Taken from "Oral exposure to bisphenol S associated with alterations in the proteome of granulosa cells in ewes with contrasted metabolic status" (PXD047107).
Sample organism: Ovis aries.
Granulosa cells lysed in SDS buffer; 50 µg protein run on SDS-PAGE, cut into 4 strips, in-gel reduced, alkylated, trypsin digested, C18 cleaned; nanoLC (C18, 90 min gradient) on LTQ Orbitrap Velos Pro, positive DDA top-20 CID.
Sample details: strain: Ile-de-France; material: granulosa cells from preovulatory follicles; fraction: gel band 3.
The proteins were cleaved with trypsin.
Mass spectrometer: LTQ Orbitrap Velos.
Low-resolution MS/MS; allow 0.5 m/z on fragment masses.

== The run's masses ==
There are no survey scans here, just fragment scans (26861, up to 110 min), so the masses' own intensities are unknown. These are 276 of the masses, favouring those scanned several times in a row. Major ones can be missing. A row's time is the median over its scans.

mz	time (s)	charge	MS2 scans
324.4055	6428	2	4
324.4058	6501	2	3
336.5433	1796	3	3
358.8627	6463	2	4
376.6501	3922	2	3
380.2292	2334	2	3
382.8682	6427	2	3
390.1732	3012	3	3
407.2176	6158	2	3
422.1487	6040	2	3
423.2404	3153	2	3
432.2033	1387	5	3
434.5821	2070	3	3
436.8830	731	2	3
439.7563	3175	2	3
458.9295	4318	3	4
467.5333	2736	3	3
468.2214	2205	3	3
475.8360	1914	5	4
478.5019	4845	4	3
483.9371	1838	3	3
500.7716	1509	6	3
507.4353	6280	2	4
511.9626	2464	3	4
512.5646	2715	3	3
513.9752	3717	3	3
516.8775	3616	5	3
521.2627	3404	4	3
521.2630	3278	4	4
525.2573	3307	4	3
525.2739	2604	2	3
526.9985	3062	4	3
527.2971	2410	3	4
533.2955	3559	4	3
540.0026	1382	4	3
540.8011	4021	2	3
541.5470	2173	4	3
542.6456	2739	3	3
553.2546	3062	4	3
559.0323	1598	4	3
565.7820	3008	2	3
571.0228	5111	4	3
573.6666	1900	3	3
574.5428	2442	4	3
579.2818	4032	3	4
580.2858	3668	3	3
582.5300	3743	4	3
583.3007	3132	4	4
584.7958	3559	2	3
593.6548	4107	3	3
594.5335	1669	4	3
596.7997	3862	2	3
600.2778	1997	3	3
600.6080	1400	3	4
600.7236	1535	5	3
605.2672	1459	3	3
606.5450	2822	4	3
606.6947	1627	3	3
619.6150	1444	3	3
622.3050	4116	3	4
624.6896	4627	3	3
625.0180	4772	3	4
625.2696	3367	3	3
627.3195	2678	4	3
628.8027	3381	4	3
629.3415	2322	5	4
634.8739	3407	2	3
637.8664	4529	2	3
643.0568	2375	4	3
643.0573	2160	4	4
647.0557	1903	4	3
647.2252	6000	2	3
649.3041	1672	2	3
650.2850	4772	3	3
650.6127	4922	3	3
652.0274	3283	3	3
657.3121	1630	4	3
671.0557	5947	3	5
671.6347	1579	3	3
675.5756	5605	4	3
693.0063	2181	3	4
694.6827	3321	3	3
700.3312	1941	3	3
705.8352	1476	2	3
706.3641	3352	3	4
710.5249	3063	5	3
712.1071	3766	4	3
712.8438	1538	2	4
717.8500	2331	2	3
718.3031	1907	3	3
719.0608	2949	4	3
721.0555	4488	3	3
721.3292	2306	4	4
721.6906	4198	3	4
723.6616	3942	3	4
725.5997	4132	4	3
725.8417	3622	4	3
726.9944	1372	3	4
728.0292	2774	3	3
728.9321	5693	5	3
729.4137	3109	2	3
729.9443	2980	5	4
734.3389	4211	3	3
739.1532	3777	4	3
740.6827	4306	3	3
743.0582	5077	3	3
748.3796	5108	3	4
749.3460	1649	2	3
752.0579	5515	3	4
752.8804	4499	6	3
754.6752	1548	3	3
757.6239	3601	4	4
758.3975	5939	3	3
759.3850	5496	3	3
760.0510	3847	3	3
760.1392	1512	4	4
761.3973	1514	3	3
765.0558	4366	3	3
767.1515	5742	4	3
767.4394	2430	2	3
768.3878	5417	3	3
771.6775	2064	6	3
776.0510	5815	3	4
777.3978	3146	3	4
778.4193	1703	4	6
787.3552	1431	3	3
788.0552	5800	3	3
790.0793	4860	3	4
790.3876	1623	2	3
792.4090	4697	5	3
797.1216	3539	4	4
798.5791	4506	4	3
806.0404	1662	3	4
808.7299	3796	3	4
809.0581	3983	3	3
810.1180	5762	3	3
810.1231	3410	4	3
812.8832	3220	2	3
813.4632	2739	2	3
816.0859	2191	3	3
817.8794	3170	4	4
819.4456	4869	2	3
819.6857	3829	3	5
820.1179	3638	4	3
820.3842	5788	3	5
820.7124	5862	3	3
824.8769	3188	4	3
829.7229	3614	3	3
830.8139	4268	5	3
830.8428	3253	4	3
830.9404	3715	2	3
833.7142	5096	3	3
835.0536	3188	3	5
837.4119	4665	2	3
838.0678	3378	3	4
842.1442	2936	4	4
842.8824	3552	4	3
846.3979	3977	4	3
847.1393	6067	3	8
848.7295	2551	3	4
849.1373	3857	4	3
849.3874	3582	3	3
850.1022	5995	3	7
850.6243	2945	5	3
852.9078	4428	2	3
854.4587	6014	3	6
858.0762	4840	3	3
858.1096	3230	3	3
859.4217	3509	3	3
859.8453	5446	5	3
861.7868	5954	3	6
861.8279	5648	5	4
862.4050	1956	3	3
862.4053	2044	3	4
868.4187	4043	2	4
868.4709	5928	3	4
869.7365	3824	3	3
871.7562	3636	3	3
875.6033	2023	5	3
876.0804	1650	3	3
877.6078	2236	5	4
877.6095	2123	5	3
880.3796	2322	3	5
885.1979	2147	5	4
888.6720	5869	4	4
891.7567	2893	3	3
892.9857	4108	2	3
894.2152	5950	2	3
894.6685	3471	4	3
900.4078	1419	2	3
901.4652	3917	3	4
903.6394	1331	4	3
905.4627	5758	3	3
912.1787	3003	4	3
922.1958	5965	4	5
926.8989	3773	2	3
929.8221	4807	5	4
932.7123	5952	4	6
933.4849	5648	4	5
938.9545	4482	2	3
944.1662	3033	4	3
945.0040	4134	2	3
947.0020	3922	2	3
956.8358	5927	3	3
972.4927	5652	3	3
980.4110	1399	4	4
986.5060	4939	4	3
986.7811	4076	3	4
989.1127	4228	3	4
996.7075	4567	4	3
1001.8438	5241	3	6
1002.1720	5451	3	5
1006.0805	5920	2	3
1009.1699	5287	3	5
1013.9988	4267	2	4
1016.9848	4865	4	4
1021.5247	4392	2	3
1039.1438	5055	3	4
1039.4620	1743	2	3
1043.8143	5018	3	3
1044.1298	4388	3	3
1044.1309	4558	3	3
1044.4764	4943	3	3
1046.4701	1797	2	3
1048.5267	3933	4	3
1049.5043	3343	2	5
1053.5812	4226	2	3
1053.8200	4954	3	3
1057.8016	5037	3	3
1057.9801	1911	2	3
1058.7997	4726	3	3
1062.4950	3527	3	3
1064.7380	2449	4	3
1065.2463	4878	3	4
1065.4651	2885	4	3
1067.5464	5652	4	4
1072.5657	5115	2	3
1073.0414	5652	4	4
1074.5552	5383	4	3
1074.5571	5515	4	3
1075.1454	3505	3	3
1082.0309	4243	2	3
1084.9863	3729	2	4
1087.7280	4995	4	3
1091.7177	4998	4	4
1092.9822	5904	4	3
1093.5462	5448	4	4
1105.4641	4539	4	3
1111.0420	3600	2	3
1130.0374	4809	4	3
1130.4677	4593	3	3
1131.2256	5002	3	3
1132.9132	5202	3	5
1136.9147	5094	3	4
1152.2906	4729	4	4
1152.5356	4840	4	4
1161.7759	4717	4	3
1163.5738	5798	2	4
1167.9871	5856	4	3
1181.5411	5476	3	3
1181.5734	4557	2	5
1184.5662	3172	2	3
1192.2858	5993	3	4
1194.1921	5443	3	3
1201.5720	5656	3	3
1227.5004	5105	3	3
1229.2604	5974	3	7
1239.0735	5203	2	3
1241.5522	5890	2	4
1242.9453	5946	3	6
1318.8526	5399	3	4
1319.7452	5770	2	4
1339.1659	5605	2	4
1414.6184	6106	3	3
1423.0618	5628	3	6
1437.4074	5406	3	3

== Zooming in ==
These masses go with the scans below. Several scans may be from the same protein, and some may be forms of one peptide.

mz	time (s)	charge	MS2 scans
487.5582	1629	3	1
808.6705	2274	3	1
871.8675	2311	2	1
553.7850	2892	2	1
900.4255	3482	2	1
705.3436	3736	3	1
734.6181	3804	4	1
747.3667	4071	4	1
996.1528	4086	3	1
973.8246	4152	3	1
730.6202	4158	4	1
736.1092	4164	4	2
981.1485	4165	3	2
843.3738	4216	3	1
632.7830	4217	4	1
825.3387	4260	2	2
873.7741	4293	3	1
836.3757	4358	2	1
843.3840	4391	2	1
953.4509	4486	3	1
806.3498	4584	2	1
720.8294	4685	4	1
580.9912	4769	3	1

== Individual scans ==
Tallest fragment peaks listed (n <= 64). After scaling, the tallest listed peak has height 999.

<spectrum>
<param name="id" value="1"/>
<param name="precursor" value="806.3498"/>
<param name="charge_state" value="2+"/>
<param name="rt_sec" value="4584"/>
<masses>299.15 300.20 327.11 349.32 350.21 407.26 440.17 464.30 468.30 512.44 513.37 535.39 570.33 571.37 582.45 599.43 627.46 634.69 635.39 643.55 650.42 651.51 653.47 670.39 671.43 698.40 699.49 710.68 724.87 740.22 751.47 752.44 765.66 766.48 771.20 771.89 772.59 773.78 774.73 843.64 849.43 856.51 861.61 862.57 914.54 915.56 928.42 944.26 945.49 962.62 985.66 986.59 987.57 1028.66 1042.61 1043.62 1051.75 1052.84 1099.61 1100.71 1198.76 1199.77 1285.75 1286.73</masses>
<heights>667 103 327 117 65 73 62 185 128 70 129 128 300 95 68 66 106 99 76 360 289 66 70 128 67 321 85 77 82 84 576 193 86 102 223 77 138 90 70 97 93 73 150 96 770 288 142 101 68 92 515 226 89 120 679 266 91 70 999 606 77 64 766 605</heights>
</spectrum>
Match: YYWGGAYTWDMAK (almost certain)
Annotation: y3 349.32, y4 464.30, y5 650.42, y6 751.47, y7 914.54, y8 985.66, y9 1042.61, y10 1099.61, y11 1285.75, y11²⁺ 643.55, y12²⁺ 724.87, b2 327.11, b3 513.37, b4 570.33, b5 627.46, b6 698.40, b7 861.61, b8 962.62, a2 299.15, a5 599.43, a6 670.39, b4 13C 571.37, y5 13C 651.51, b6 13C 699.49, y6 13C 752.44, b7 13C 862.57, y7 13C 915.56, y8 13C 986.59, y9 13C 1043.62, y10 13C 1100.71, y11 13C 1286.73

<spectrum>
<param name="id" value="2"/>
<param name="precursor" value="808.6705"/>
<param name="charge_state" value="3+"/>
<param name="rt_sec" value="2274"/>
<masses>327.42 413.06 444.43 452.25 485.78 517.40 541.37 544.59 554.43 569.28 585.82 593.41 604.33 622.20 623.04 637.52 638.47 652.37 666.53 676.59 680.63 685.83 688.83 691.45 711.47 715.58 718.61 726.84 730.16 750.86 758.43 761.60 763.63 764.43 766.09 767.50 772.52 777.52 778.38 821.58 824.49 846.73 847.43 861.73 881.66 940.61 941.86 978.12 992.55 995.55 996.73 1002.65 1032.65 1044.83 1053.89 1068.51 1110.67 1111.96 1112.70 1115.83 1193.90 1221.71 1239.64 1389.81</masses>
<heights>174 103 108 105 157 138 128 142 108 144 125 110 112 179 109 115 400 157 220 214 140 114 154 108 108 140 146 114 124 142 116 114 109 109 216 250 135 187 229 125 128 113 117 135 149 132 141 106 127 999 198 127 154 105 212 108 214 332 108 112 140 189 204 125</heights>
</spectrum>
Match: TTDPTKQC[Carbamidomethyl]SKEDGGGWWYNR and a calcium ion in place of two protons (+37.947 Da), position not fixed by the fragments (highly likely)
Annotation: y3 452.25, y4 638.47, y5 824.49, y5²⁺ 413.06, y6 881.66, y8 995.55, y9 1110.67, y10 1239.64, b5 554.43, b10²⁺ 593.41, b12²⁺ 715.58, b14²⁺ 772.52, b18²⁺ 1068.51, b14-H2O²⁺ 763.63, b8²⁺ or y12³⁺ 485.78, y8 13C 996.73

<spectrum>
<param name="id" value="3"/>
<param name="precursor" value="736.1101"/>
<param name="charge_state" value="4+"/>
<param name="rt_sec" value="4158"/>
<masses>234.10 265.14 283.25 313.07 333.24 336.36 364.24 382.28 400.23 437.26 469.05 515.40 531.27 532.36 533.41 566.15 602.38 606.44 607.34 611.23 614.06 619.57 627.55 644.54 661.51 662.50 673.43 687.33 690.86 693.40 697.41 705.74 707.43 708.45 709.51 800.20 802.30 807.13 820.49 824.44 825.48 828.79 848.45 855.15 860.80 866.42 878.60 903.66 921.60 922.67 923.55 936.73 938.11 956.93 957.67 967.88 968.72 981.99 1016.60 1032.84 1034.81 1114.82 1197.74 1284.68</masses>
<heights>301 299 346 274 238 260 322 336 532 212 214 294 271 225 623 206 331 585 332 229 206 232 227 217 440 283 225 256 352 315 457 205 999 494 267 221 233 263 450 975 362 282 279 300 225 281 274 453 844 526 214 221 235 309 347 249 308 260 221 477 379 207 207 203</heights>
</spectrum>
Match: GDKVMAIYEGFTVQNEANKYQLSVSK with a sodium ion in place of a proton (+21.982 Da) (unlocalised) (highly likely)
Annotation: y2 234.10, y3 333.24, y5 533.41, y6 661.51, y7 824.44, y15²⁺ 866.42, y17²⁺ 967.88, y18²⁺ 1032.84, y22³⁺ 848.45, b4 400.23, b5 531.27, b6 602.38, b8 878.60, b11²⁺ 606.44, y5-H2O 515.40, b3-H2O 283.25, b4-H2O 382.28, a12 1284.68, b7-H2O or b13-H2O²⁺ 697.41, y7 13C 825.48

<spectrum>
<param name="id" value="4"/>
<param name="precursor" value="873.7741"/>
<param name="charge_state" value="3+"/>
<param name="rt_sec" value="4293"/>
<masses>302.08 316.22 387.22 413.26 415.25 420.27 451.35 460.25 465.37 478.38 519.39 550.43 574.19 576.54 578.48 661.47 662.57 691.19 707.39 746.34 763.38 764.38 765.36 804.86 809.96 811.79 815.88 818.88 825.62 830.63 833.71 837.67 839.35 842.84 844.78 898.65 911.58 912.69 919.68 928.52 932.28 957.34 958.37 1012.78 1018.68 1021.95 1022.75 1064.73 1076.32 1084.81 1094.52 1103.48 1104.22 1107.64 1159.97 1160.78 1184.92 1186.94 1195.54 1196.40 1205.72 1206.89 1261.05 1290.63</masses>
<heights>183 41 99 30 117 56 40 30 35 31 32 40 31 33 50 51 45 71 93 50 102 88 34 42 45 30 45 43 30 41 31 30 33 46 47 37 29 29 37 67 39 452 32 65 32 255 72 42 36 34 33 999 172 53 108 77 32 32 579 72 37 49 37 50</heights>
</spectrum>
Match: VMAIYEGFTVQNEANKYQLSVSK (almost certain)
Annotation: y4 420.27, y6 661.47, y16²⁺ 928.52, y17²⁺ 957.34, y18²⁺ 1021.95, y19²⁺ 1103.48, y20²⁺ 1159.97, y21²⁺ 1195.54, b3 302.08, b4 415.25, b5 578.48, b6 707.39, b8 911.58, b16²⁺ 898.65, y3-NH3 316.22, a4 387.22

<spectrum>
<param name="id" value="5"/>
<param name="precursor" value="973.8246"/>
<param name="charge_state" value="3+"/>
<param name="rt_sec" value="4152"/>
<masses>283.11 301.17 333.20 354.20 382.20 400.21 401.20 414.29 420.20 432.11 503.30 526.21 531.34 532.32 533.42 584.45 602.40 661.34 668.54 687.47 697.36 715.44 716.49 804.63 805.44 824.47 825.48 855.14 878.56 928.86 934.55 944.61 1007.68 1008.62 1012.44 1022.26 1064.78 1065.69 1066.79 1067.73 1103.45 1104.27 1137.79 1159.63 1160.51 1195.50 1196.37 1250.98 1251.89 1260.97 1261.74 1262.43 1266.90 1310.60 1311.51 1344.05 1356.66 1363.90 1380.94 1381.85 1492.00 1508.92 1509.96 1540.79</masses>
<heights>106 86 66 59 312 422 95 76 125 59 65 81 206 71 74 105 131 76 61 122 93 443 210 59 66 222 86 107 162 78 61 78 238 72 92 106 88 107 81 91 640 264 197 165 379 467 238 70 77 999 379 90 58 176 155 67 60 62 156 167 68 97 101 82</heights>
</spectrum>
Against scan 3, the neutral mass is about 21.96 Da lighter. Recurring here: scan 3's b4, b5, b6, b8, y3, y5, y6 and y7. Moved by the same mass, divided by the ion's charge: scan 3's y15²⁺ to 855.14.
Match: GDKVMAIYEGFTVQNEANKYQLSVSK (almost certain)
Annotation: y3 333.20, y4 420.20, y5 533.42, y6 661.34, y7 824.47, y10 1137.79, y11 1266.90, y12 1380.94, y13 1508.92, y14²⁺ 804.63, y15²⁺ 855.14, y16²⁺ 928.86, y19²⁺ 1103.45, y20²⁺ 1159.63, y21²⁺ 1195.50, y22²⁺ 1260.97, y23²⁺ 1310.60, b3 301.17, b4 400.21, b5 531.34, b6 602.40, b7 715.44, b8 878.56, b9 1007.68, b10 1064.78, b22²⁺ 1250.98, b24²⁺ 1344.05, y8-H2O 934.55, y12-NH3 1363.90, y22-H2O²⁺ 1251.89, b3-H2O 283.11, b4-H2O 382.20, b6-H2O 584.45, a5 503.30, a7 687.47, b7-H2O or b13-H2O²⁺ 697.36, b4 13C 401.20, b5 13C 532.32, b7 13C 716.49, y7 13C 825.48, b9 13C 1008.62, y12 13C 1381.85, y13 13C 1509.96

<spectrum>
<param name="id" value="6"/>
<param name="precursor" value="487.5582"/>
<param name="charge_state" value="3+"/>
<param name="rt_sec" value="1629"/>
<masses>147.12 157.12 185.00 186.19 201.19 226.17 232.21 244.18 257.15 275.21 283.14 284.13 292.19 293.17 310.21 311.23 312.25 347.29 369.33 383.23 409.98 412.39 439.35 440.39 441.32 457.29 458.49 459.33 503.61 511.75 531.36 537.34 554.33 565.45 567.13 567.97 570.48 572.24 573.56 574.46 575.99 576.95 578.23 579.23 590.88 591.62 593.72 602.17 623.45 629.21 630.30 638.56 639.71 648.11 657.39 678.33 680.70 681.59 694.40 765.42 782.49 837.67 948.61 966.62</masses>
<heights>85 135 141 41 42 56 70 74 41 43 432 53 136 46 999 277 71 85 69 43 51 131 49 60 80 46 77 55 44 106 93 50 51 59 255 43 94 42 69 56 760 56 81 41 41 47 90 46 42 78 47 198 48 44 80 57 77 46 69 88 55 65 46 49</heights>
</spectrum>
Match: FYQSGLAYC[Carbamidomethyl]HSK (almost certain)
Annotation: y1 147.12, y4 531.36, y5 694.40, y6 765.42, y6²⁺ 383.23, y9²⁺ 511.75, y10²⁺ 575.99, y11²⁺ 657.39, b3 439.35, b5²⁺ 292.19, a2 283.14

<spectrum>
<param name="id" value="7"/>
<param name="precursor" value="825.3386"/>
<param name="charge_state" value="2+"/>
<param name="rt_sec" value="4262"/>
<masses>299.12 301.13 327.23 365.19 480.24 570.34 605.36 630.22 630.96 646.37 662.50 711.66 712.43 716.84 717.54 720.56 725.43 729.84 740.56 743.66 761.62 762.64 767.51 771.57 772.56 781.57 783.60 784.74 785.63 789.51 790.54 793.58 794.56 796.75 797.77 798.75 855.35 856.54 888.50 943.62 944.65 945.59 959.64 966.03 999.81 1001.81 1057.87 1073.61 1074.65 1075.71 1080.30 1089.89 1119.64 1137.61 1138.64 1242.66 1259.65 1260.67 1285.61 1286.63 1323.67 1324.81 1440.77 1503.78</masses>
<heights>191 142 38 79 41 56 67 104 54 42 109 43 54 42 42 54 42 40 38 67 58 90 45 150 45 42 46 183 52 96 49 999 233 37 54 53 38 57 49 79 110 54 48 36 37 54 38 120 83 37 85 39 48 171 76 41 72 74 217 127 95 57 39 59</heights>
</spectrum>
Match: no confident match

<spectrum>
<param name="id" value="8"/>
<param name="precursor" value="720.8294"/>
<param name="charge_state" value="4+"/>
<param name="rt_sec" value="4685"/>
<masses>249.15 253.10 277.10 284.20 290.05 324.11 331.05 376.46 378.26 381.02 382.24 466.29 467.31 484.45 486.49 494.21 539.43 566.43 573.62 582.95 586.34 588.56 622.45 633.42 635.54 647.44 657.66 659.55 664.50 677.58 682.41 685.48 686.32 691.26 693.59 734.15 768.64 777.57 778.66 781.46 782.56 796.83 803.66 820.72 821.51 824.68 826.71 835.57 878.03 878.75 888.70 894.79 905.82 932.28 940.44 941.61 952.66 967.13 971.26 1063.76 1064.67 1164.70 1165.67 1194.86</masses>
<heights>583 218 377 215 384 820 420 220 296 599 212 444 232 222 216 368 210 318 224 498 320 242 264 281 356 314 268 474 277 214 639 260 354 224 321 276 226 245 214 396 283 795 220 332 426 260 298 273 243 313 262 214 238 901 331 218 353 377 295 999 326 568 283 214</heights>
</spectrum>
Match: YC[Carbamidomethyl]GIPGEYWLGNDKISQLTNMGPTK with a calcium ion in place of two protons (+37.947 Da); the site is not settled (about even)
Annotation: y6 647.44, y12²⁺ 659.55, y15²⁺ 821.51, y16²⁺ 878.03, y17²⁺ 971.26, b2 324.11, b3 381.02, b4 494.21, b8 940.44, b8 13C 941.61

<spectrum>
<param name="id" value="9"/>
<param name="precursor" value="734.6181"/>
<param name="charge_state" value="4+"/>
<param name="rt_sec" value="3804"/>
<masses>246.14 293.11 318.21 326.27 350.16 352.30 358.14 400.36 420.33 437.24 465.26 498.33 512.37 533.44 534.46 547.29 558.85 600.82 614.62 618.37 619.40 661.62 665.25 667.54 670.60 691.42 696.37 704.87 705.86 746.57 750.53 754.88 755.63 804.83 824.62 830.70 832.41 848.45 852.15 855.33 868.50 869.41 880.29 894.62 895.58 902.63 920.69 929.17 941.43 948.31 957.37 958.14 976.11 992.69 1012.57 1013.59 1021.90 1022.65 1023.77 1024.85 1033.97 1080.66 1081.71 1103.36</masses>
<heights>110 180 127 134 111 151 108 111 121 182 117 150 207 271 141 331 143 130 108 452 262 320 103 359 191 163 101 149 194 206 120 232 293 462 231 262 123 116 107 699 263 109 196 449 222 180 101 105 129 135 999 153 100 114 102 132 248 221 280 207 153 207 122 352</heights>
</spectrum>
Against scan 5, this peptide measures about 15.99 Da heavier. Recurring here: scan 5's b4, y4, y5, y6, y7, y14²⁺, y15²⁺ and y19²⁺. Moved by the same mass: scan 5's b5 to 547.29, b6 to 618.37, b8 to 894.62, b9 to 1023.77, b10 to 1080.66.
Match: GDKVM[Oxidation]AIYEGFTVQNEANKYQLSVSK (almost certain)
Annotation: y4 420.33, y5 533.44, y6 661.62, y7 824.62, y14²⁺ 804.83, y15²⁺ 855.33, y17²⁺ 957.37, y18²⁺ 1021.90, y19²⁺ 1103.36, b4 400.36, b5 547.29, b6 618.37, b8 894.62, b9 1023.77, b9²⁺ 512.37, b10 1080.66, b11²⁺ 614.62, b12²⁺ 665.25, b18²⁺ 992.69, b8 13C 895.58, b9 13C 1024.85, b10 13C 1081.71

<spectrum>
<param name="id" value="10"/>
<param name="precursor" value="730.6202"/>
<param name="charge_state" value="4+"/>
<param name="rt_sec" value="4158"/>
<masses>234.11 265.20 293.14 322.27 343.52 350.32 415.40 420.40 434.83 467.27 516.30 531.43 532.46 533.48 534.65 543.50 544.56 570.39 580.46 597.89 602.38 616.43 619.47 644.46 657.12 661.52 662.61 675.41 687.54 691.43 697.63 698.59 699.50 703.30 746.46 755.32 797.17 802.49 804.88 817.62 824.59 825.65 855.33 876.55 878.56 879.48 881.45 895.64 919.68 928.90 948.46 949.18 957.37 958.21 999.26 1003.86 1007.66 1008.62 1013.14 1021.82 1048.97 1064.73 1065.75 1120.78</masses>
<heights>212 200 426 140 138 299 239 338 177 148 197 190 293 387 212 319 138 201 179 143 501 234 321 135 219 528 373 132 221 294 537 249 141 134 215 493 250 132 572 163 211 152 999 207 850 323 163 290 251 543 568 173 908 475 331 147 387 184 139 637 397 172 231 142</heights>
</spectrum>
Same neutral mass as scan 5, at another charge and at about the same time. Recurring here: scan 5's b10, y4, y5, y6, y7, y14²⁺, y15²⁺ and y16²⁺.
Match: GDKVMAIYEGFTVQNEANKYQLSVSK (almost certain)
Annotation: y4 420.40, y5 533.48, y6 661.52, y7 824.59, y13²⁺ 755.32, y14²⁺ 804.88, y15²⁺ 855.33, y16²⁺ 928.90, y16³⁺ 619.47, y17²⁺ 957.37, y18²⁺ 1021.82, b5 531.43, b6 602.38, b8 878.56, b9 1007.66, b10 1064.73, b12²⁺ 657.12, b19²⁺ 1048.97, y6-NH3 644.46, a7 687.54, b8 13C 879.48, b9 13C 1008.62

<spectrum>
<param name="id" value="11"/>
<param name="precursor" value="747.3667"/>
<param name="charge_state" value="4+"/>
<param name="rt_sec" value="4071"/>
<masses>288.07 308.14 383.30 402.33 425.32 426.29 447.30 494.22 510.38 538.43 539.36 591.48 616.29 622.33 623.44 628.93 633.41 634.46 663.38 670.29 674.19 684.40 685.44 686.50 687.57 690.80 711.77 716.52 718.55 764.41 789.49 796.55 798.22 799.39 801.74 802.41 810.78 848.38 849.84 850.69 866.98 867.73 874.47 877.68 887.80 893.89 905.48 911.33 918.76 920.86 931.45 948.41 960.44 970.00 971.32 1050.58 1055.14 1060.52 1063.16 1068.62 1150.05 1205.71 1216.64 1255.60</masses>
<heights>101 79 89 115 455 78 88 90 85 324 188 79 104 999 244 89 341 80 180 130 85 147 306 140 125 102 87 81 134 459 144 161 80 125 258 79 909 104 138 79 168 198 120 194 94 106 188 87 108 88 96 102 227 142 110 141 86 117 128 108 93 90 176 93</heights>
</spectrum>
Match: KYC[Carbamidomethyl]GIPGEYWLGNDKISQLTNM[Oxidation]GPTK (highly likely)
Annotation: y4 402.33, y6 663.38, y7 764.41, y11 1205.71, y15²⁺ 810.78, y16²⁺ 866.98, b5 622.33, b8 905.48, b9 1068.62, b11²⁺ 684.40, b9-H2O 1050.58, b5 13C 623.44

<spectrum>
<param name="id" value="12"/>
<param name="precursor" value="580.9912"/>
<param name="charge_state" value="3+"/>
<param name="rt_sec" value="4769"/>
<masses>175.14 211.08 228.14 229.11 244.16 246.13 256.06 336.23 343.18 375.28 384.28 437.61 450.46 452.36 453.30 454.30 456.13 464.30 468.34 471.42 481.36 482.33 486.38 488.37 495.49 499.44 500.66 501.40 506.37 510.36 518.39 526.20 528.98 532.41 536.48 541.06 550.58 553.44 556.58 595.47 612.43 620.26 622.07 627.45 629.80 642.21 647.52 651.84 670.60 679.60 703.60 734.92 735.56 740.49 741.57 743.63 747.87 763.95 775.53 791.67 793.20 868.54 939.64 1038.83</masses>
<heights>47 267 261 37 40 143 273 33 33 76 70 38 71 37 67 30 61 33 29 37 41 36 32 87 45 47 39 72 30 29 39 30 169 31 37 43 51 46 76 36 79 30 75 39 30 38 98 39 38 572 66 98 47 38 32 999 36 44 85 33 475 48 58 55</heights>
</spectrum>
Match: GVVQDLQQAVSKLEAR (almost certain)
Annotation: y1 175.14, y2 246.13, y3 375.28, y4 488.37, y6 703.60, y9²⁺ 501.40, y11²⁺ 622.07, y12²⁺ 679.60, y13²⁺ 743.63, y14²⁺ 793.20, y14³⁺ 528.98, b3 256.06, b4 384.28, b5 499.44, b6 612.43, b7 740.49, b8 868.54, b9 939.64, b12²⁺ 627.45, b5-H2O 481.36, y2-H2O or a3 228.14

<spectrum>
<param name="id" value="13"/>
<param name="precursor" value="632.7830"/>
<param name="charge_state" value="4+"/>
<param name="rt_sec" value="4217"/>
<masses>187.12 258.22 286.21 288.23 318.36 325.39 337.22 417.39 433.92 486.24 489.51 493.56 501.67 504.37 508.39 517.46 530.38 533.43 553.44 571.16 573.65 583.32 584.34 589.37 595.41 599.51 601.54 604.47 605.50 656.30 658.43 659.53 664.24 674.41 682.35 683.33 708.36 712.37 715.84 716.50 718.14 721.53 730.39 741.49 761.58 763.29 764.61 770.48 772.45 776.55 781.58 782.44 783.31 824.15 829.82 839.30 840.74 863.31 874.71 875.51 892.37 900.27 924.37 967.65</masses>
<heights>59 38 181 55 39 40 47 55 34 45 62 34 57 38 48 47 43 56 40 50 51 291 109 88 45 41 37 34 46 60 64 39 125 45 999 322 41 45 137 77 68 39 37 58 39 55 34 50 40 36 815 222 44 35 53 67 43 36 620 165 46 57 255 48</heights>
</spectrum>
Match: HGTDDGVVWMNWQGSWYSM[Oxidation]KK (more likely than not) or HGTDDGVVWM[Oxidation]NWQGSWYSMKK (less likely)
The doubt is over which residue is modified.
Annotation, taking the likeliest candidate: y11²⁺ 715.84, y13²⁺ 874.71, y14²⁺ 924.37, b6 583.32, b7 682.35, b9 967.65, b7-H2O 664.24, y12²⁺ or b8 781.58, b6 13C 584.34, b7 13C 683.33

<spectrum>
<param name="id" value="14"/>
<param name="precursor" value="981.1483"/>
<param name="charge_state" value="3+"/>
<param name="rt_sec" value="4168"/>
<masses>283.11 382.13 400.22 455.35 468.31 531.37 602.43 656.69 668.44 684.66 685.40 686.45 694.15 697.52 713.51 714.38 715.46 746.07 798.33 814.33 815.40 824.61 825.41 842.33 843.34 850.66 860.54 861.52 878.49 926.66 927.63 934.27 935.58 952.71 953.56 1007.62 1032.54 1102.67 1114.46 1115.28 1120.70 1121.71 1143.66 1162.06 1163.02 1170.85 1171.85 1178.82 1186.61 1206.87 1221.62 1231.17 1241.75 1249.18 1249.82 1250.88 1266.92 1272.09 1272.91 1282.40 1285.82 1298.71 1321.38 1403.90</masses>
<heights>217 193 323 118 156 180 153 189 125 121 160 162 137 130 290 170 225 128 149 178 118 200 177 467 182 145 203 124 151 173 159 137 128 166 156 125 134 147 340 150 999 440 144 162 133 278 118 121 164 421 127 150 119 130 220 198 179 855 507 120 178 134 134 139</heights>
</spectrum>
Match: GDKVMAIYEGFTVQNEANKYQLSVSK with a sodium ion in place of a proton (+21.982 Da) (unlocalised) (about even)
Annotation: y7 824.61, y8 952.71, y18²⁺ 1032.54, y19²⁺ 1114.46, y20²⁺ 1170.85, y22²⁺ 1272.09, y23²⁺ 1321.38, b4 400.22, b5 531.37, b6 602.43, b7 715.46, b8 878.49, b9 1007.62, y8-NH3 935.58, y10-NH3 1120.70, b3-H2O 283.11, b8-H2O 860.54, b7-H2O or b13-H2O²⁺ 697.52, y10-NH3 13C 1121.71

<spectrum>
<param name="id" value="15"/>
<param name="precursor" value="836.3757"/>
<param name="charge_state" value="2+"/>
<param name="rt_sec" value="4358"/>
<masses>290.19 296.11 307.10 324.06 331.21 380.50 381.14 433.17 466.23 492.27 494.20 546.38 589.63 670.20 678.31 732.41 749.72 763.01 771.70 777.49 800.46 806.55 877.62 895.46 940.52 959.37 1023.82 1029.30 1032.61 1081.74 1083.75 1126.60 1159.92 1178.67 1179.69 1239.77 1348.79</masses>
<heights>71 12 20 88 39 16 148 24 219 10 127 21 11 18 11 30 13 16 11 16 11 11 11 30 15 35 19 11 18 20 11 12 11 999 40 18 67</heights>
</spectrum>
Match: YC[Carbamidomethyl]GIPGEYWLGNDK (almost certain)
Annotation: y4 433.17, y5 546.38, y6 732.41, y7 895.46, y10 1178.67, y12 1348.79, b2 324.06, b3 381.14, b4 494.20, b8 940.52, b2-NH3 307.10, a4 466.23, y10 13C 1179.69

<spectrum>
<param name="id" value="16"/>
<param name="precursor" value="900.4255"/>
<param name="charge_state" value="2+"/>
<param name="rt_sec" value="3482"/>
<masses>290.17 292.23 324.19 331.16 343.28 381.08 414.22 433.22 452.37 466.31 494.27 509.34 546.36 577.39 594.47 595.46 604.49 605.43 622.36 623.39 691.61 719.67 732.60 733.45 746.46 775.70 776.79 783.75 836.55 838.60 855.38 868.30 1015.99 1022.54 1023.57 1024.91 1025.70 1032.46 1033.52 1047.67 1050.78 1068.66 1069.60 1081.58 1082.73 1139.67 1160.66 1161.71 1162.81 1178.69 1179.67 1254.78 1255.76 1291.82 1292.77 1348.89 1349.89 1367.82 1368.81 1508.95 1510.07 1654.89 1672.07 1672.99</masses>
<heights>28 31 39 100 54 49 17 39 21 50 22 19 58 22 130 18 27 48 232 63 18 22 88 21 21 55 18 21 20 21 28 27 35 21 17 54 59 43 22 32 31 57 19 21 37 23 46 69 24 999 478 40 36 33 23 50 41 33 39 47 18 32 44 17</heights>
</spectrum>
Against scan 15, the neutral mass is about 128.10 Da heavier. Recurring here: that scan's y4, y5, y6, y10 and y12. Shifted by that mass: scan 15's b2 to 452.37 (b3 here), b3 to 509.34 (b4 here), b4 to 622.36 (b5 here), b8 to 1068.66 (b9 here).
Match: KYC[Carbamidomethyl]GIPGEYWLGNDK (almost certain)
Annotation: y4 433.22, y5 546.36, y6 732.60, y9 1081.58, y10 1178.69, y11 1291.82, y12 1348.89, y13 1508.95, y14 1672.07, y14²⁺ 836.55, b2 292.23, b3 452.37, b4 509.34, b5 622.36, b6 719.67, b9 1068.66, b10 1254.78, b11 1367.82, y10-H2O 1160.66, y10-NH3 1161.71, y14-NH3 1654.89, b5-H2O 604.49, b5-NH3 605.43, b9-H2O 1050.78, a5 594.47, b5 13C 623.39, y6 13C 733.45, b9 13C 1069.60, y10-NH3 13C 1162.81, y10 13C 1179.67, b10 13C 1255.76, y11 13C 1292.77, y13 13C 1510.07, y14 13C 1672.99

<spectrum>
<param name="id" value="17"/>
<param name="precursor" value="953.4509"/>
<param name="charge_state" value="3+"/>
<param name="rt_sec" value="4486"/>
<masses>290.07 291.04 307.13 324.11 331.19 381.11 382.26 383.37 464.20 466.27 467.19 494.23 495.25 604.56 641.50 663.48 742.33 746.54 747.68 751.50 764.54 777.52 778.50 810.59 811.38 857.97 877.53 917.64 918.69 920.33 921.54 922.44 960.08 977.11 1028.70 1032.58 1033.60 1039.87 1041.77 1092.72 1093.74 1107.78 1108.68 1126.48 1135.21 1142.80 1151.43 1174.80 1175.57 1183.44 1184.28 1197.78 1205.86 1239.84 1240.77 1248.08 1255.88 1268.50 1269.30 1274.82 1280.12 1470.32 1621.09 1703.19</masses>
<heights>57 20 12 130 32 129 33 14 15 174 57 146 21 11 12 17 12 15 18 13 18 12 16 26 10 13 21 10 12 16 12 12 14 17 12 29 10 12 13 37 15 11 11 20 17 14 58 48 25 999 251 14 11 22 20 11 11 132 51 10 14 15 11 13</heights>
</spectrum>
Compared with scan 15, the neutral mass is about 1186.59 Da heavier. Recurring here: that scan's b2, b3 and b4.
Match: YC[Carbamidomethyl]GIPGEYWLGNDKISQLTNM[Oxidation]GPTK (almost certain)
Annotation: y8 877.53, y10 1092.72, y15²⁺ 810.59, y21²⁺ 1183.44, y23²⁺ 1268.50, b2 324.11, b3 381.11, b4 494.23, y18-H2O²⁺ 1032.58, a4 466.27, b3 13C 382.26, b4 13C 495.25, y10 13C 1093.74

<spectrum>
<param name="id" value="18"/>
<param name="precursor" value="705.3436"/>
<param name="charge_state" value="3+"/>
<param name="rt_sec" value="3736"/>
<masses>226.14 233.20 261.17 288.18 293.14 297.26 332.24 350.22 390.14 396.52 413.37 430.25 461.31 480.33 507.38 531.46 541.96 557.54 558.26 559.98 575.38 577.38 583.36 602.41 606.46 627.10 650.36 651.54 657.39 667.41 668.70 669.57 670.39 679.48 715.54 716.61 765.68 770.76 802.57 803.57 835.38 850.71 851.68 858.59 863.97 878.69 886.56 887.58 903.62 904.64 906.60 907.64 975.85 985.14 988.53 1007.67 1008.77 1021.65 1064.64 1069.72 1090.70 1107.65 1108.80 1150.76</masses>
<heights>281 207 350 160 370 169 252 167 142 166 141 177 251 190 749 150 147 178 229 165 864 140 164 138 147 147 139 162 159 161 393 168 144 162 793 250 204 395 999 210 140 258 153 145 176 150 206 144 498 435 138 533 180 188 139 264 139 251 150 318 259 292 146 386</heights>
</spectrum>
Compared with scan 10, the neutral mass is about 805.44 Da lighter. Recurring here: that scan's b5, b6, b8, b9 and b10.
Match: GDKVMAIYEGFTVQNEANK (almost certain)
Annotation: y2 261.17, y3 332.24, y4 461.31, y5 575.38, y7 802.57, y8 903.62, y10 1107.65, y16²⁺ 907.64, b5 531.46, b6 602.41, b7 715.54, b8 878.69, b9 1007.67, b10 1064.64, b11²⁺ 606.46, b14²⁺ 770.76, y8-NH3 886.56, b7 13C 716.61, y7 13C 803.57, y8-NH3 13C 887.58, b9 13C 1008.77, y10 13C 1108.80

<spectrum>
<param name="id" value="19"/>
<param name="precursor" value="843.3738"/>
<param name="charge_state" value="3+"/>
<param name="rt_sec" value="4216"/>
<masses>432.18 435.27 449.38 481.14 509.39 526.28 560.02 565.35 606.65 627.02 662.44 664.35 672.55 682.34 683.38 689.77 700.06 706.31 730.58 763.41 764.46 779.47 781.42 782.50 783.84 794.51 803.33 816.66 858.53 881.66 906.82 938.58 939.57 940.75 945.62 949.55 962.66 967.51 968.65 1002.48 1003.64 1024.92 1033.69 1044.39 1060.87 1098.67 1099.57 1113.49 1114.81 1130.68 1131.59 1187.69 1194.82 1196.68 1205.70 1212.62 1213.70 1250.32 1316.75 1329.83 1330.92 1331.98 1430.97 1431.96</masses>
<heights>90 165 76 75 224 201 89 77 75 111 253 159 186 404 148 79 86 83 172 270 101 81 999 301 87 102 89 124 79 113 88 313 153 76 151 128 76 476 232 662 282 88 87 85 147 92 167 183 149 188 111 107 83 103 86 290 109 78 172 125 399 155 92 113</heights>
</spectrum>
Match: HGTDDGVVWMNWQGSWYSM[Oxidation]KK (almost certain)
Annotation: y4 509.39, y5 672.55, y6 858.53, y7 945.62, y8 1002.48, y9 1130.68, y10 1316.75, b5 526.28, b7 682.34, b9 967.51, b10 1098.67, b11 1212.62, b12²⁺ 700.06, b6-H2O 565.35, b7-H2O 664.35, b8-H2O 763.41, b9-H2O 949.55, b8 or y12²⁺ 781.42, b7 13C 683.38, b8-H2O 13C 764.46, b9 13C 968.65, y8 13C 1003.64, y9 13C 1131.59, b11 13C 1213.70

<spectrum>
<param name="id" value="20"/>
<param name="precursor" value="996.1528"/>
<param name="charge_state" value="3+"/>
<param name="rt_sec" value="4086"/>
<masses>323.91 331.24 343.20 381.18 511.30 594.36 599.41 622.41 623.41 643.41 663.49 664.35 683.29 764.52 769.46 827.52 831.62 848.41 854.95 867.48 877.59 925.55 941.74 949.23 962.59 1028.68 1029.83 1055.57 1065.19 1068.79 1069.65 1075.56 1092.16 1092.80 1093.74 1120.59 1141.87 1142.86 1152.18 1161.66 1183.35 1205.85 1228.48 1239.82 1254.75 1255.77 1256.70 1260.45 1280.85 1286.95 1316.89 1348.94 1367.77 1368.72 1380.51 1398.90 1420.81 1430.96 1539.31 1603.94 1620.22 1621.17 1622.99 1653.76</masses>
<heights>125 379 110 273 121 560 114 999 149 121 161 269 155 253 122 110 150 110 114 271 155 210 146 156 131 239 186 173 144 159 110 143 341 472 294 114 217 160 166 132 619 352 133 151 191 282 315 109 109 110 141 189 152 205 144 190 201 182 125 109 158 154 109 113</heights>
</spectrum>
Same neutral mass as scan 11, in a different charge state and at about the same time. Shared peaks include that scan's b5, b9, y6, y7 and y11.
Match: KYC[Carbamidomethyl]GIPGEYWLGNDKISQLTNM[Oxidation]GPTK (almost certain)
Annotation: y6 663.49, y7 764.52, y8 877.59, y10 1092.80, y11 1205.85, y21²⁺ 1183.35, y22²⁺ 1239.82, b5 622.41, b9 1068.79, b10 1254.75, b11 1367.77, b14 1653.76, b14²⁺ 827.52, b18²⁺ 1055.57, y10-NH3 1075.56, y12-NH3 1316.89, b25²⁺ or y25-H2O²⁺ 1420.81, b5 13C 623.41, b9 13C 1069.65, y10 13C 1093.74

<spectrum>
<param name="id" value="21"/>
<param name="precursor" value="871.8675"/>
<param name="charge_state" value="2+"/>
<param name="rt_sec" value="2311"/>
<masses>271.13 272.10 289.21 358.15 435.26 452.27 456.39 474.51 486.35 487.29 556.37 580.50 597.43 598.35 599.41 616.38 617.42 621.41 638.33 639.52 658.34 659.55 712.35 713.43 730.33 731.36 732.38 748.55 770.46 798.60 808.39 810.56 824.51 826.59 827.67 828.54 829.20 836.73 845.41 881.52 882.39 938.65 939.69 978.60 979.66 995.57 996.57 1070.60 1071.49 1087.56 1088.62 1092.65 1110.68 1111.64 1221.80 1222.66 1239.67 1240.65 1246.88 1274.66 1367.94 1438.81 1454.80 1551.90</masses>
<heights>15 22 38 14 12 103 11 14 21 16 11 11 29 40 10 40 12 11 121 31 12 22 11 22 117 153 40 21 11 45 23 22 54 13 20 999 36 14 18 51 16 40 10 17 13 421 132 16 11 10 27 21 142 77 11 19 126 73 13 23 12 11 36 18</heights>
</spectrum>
Compared with scan 2, the neutral mass is about 681.27 Da lighter. Shared peaks include that scan's y3, y4, y5, y6, y8, y9 and y10.
Match: QC[Carbamidomethyl]SKEDGGGWWYNR (almost certain)
Annotation: y3 452.27, y4 638.33, y5 824.51, y6 881.52, y7 938.65, y8 995.57, y9 1110.68, y10 1239.67, b6 748.55, y9-H2O 1092.65, b4-H2O 486.35, b5-NH3 616.38, b6-H2O 730.33, b6-NH3 731.36, b10-NH3 1088.62, b11-NH3 1274.66, b5-NH3 13C 617.42, y4 13C 639.52, b6-NH3 13C 732.38, y6 13C 882.39, y7 13C 939.69, y8 13C 996.57, y9 13C 1111.64, y10 13C 1240.65

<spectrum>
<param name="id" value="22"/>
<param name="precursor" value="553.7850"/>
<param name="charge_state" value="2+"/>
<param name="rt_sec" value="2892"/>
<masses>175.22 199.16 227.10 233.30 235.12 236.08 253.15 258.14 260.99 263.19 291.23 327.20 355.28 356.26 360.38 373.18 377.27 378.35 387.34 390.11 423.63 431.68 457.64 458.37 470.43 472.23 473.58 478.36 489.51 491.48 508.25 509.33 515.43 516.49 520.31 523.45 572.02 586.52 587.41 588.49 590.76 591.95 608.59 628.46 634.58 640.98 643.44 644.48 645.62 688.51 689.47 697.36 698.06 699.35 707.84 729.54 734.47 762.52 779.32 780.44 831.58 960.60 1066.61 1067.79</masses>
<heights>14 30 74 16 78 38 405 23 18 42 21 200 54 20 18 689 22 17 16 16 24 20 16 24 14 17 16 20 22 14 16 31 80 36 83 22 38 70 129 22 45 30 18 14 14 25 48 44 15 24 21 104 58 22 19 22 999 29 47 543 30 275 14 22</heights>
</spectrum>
Match: [Carbamidomethyl]-IRPYFPEQ (more likely than not)
Annotation: y3 373.18, y4 520.31, y6 780.44, b2 327.20, b4 587.41, b5 734.47, b6 831.58, b7 960.60, y2-H2O 258.14, y3-H2O 355.28, y6-H2O 762.52, b4 13C 588.49

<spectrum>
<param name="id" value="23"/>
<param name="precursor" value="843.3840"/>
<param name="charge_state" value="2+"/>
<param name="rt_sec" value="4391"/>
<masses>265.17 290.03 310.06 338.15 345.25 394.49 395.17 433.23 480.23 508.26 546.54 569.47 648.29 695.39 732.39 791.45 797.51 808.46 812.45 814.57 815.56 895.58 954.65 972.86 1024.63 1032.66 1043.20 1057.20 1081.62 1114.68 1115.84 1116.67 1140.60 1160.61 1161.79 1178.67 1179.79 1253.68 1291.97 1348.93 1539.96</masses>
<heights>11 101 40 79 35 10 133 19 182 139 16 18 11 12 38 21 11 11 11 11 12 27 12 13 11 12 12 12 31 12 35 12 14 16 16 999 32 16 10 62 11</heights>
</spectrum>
Relative to scan 15, the neutral mass is about 14.02 Da heavier. Recurring here: scan 15's y6, y7, y10 and y12. Shifted by that mass: that scan's b2 to 338.15, b3 to 395.17, b4 to 508.26.
Match: YC[Propionamide]GIPGEYWLGNDK (more likely than not)
Annotation: y6 732.39, y7 895.58, y9 1081.62, y10 1178.67, y12 1348.93, b2 338.15, b3 395.17, b4 508.26, b7 791.45, b9 1140.60, b10 1253.68, a2 310.06, a4 480.23, y10 13C 1179.79

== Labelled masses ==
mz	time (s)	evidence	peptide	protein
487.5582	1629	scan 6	FYQSGLAYC[Carbamidomethyl]HSK	NADP-retinol dehydrogenase (A0A6P3TR50)
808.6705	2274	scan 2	TTDPTKQC[Carbamidomethyl]SKEDGGGWWYNR with a calcium ion in place of two protons (+37.947 Da); the site is not settled	Fibrinogen beta chain (A0A836CUX2)
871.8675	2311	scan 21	QC[Carbamidomethyl]SKEDGGGWWYNR	Fibrinogen beta chain (A0A836CUX2)
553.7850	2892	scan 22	[Carbamidomethyl]-IRPYFPEQ (uncertain)	Fibrinogen beta chain (A0A836CUX2), if the peptide is right
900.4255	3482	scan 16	KYC[Carbamidomethyl]GIPGEYWLGNDK	Fibrinogen beta chain (A0A836CUX2)
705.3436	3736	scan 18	GDKVMAIYEGFTVQNEANK	Fibrinogen beta chain (A0A836CUX2)
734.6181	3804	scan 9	GDKVM[Oxidation]AIYEGFTVQNEANKYQLSVSK	Fibrinogen beta chain (A0A836CUX2)
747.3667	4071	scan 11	KYC[Carbamidomethyl]GIPGEYWLGNDKISQLTNM[Oxidation]GPTK	Fibrinogen beta chain (A0A836CUX2)
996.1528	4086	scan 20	KYC[Carbamidomethyl]GIPGEYWLGNDKISQLTNM[Oxidation]GPTK	Fibrinogen beta chain (A0A836CUX2)
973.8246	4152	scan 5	GDKVMAIYEGFTVQNEANKYQLSVSK	Fibrinogen beta chain (A0A836CUX2)
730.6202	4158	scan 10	GDKVMAIYEGFTVQNEANKYQLSVSK	Fibrinogen beta chain (A0A836CUX2)
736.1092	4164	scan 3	GDKVMAIYEGFTVQNEANKYQLSVSK plus a sodium ion in place of a proton (+21.982 Da), site not determined	Fibrinogen beta chain (A0A836CUX2)
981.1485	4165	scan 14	GDKVMAIYEGFTVQNEANKYQLSVSK and a sodium ion in place of a proton (+21.982 Da), position not fixed by the fragments (only a guess)	Fibrinogen beta chain (A0A836CUX2), if the peptide is right
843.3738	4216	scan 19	HGTDDGVVWMNWQGSWYSM[Oxidation]KK	Fibrinogen beta chain (A0A836CUX2)
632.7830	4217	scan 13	HGTDDGVVWMNWQGSWYSM[Oxidation]KK (site uncertain)	Fibrinogen beta chain (A0A836CUX2)
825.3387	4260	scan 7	not assigned	-
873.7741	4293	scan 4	VMAIYEGFTVQNEANKYQLSVSK	Fibrinogen beta chain (A0A836CUX2)
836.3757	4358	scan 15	YC[Carbamidomethyl]GIPGEYWLGNDK	Fibrinogen beta chain (A0A836CUX2)
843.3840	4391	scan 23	YC[Propionamide]GIPGEYWLGNDK (uncertain)	Fibrinogen beta chain (A0A836CUX2), if the peptide is right
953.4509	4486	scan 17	YC[Carbamidomethyl]GIPGEYWLGNDKISQLTNM[Oxidation]GPTK	Fibrinogen beta chain (A0A836CUX2)
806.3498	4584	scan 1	YYWGGAYTWDMAK	Fibrinogen beta chain (A0A836CUX2)
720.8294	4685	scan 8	YC[Carbamidomethyl]GIPGEYWLGNDKISQLTNMGPTK, carrying a calcium ion in place of two protons (+37.947 Da) at an undetermined site (only a guess)	Fibrinogen beta chain (A0A836CUX2), if the peptide is right
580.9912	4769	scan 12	GVVQDLQQAVSKLEAR	EEF1D

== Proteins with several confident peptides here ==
- Scans 1, 2, 3, 4, 5, 9, 10, 11, 13, 15, 16, 17, 18, 19, 20 and 21: 11 peptides of Fibrinogen beta chain (JEQ12_007054, A0A836CUX2). These scans cover residues 317-342, 352-377, 420-439 and 449-482 of its 494 residues. Scans 8, 14, 22 and 23 may belong here too.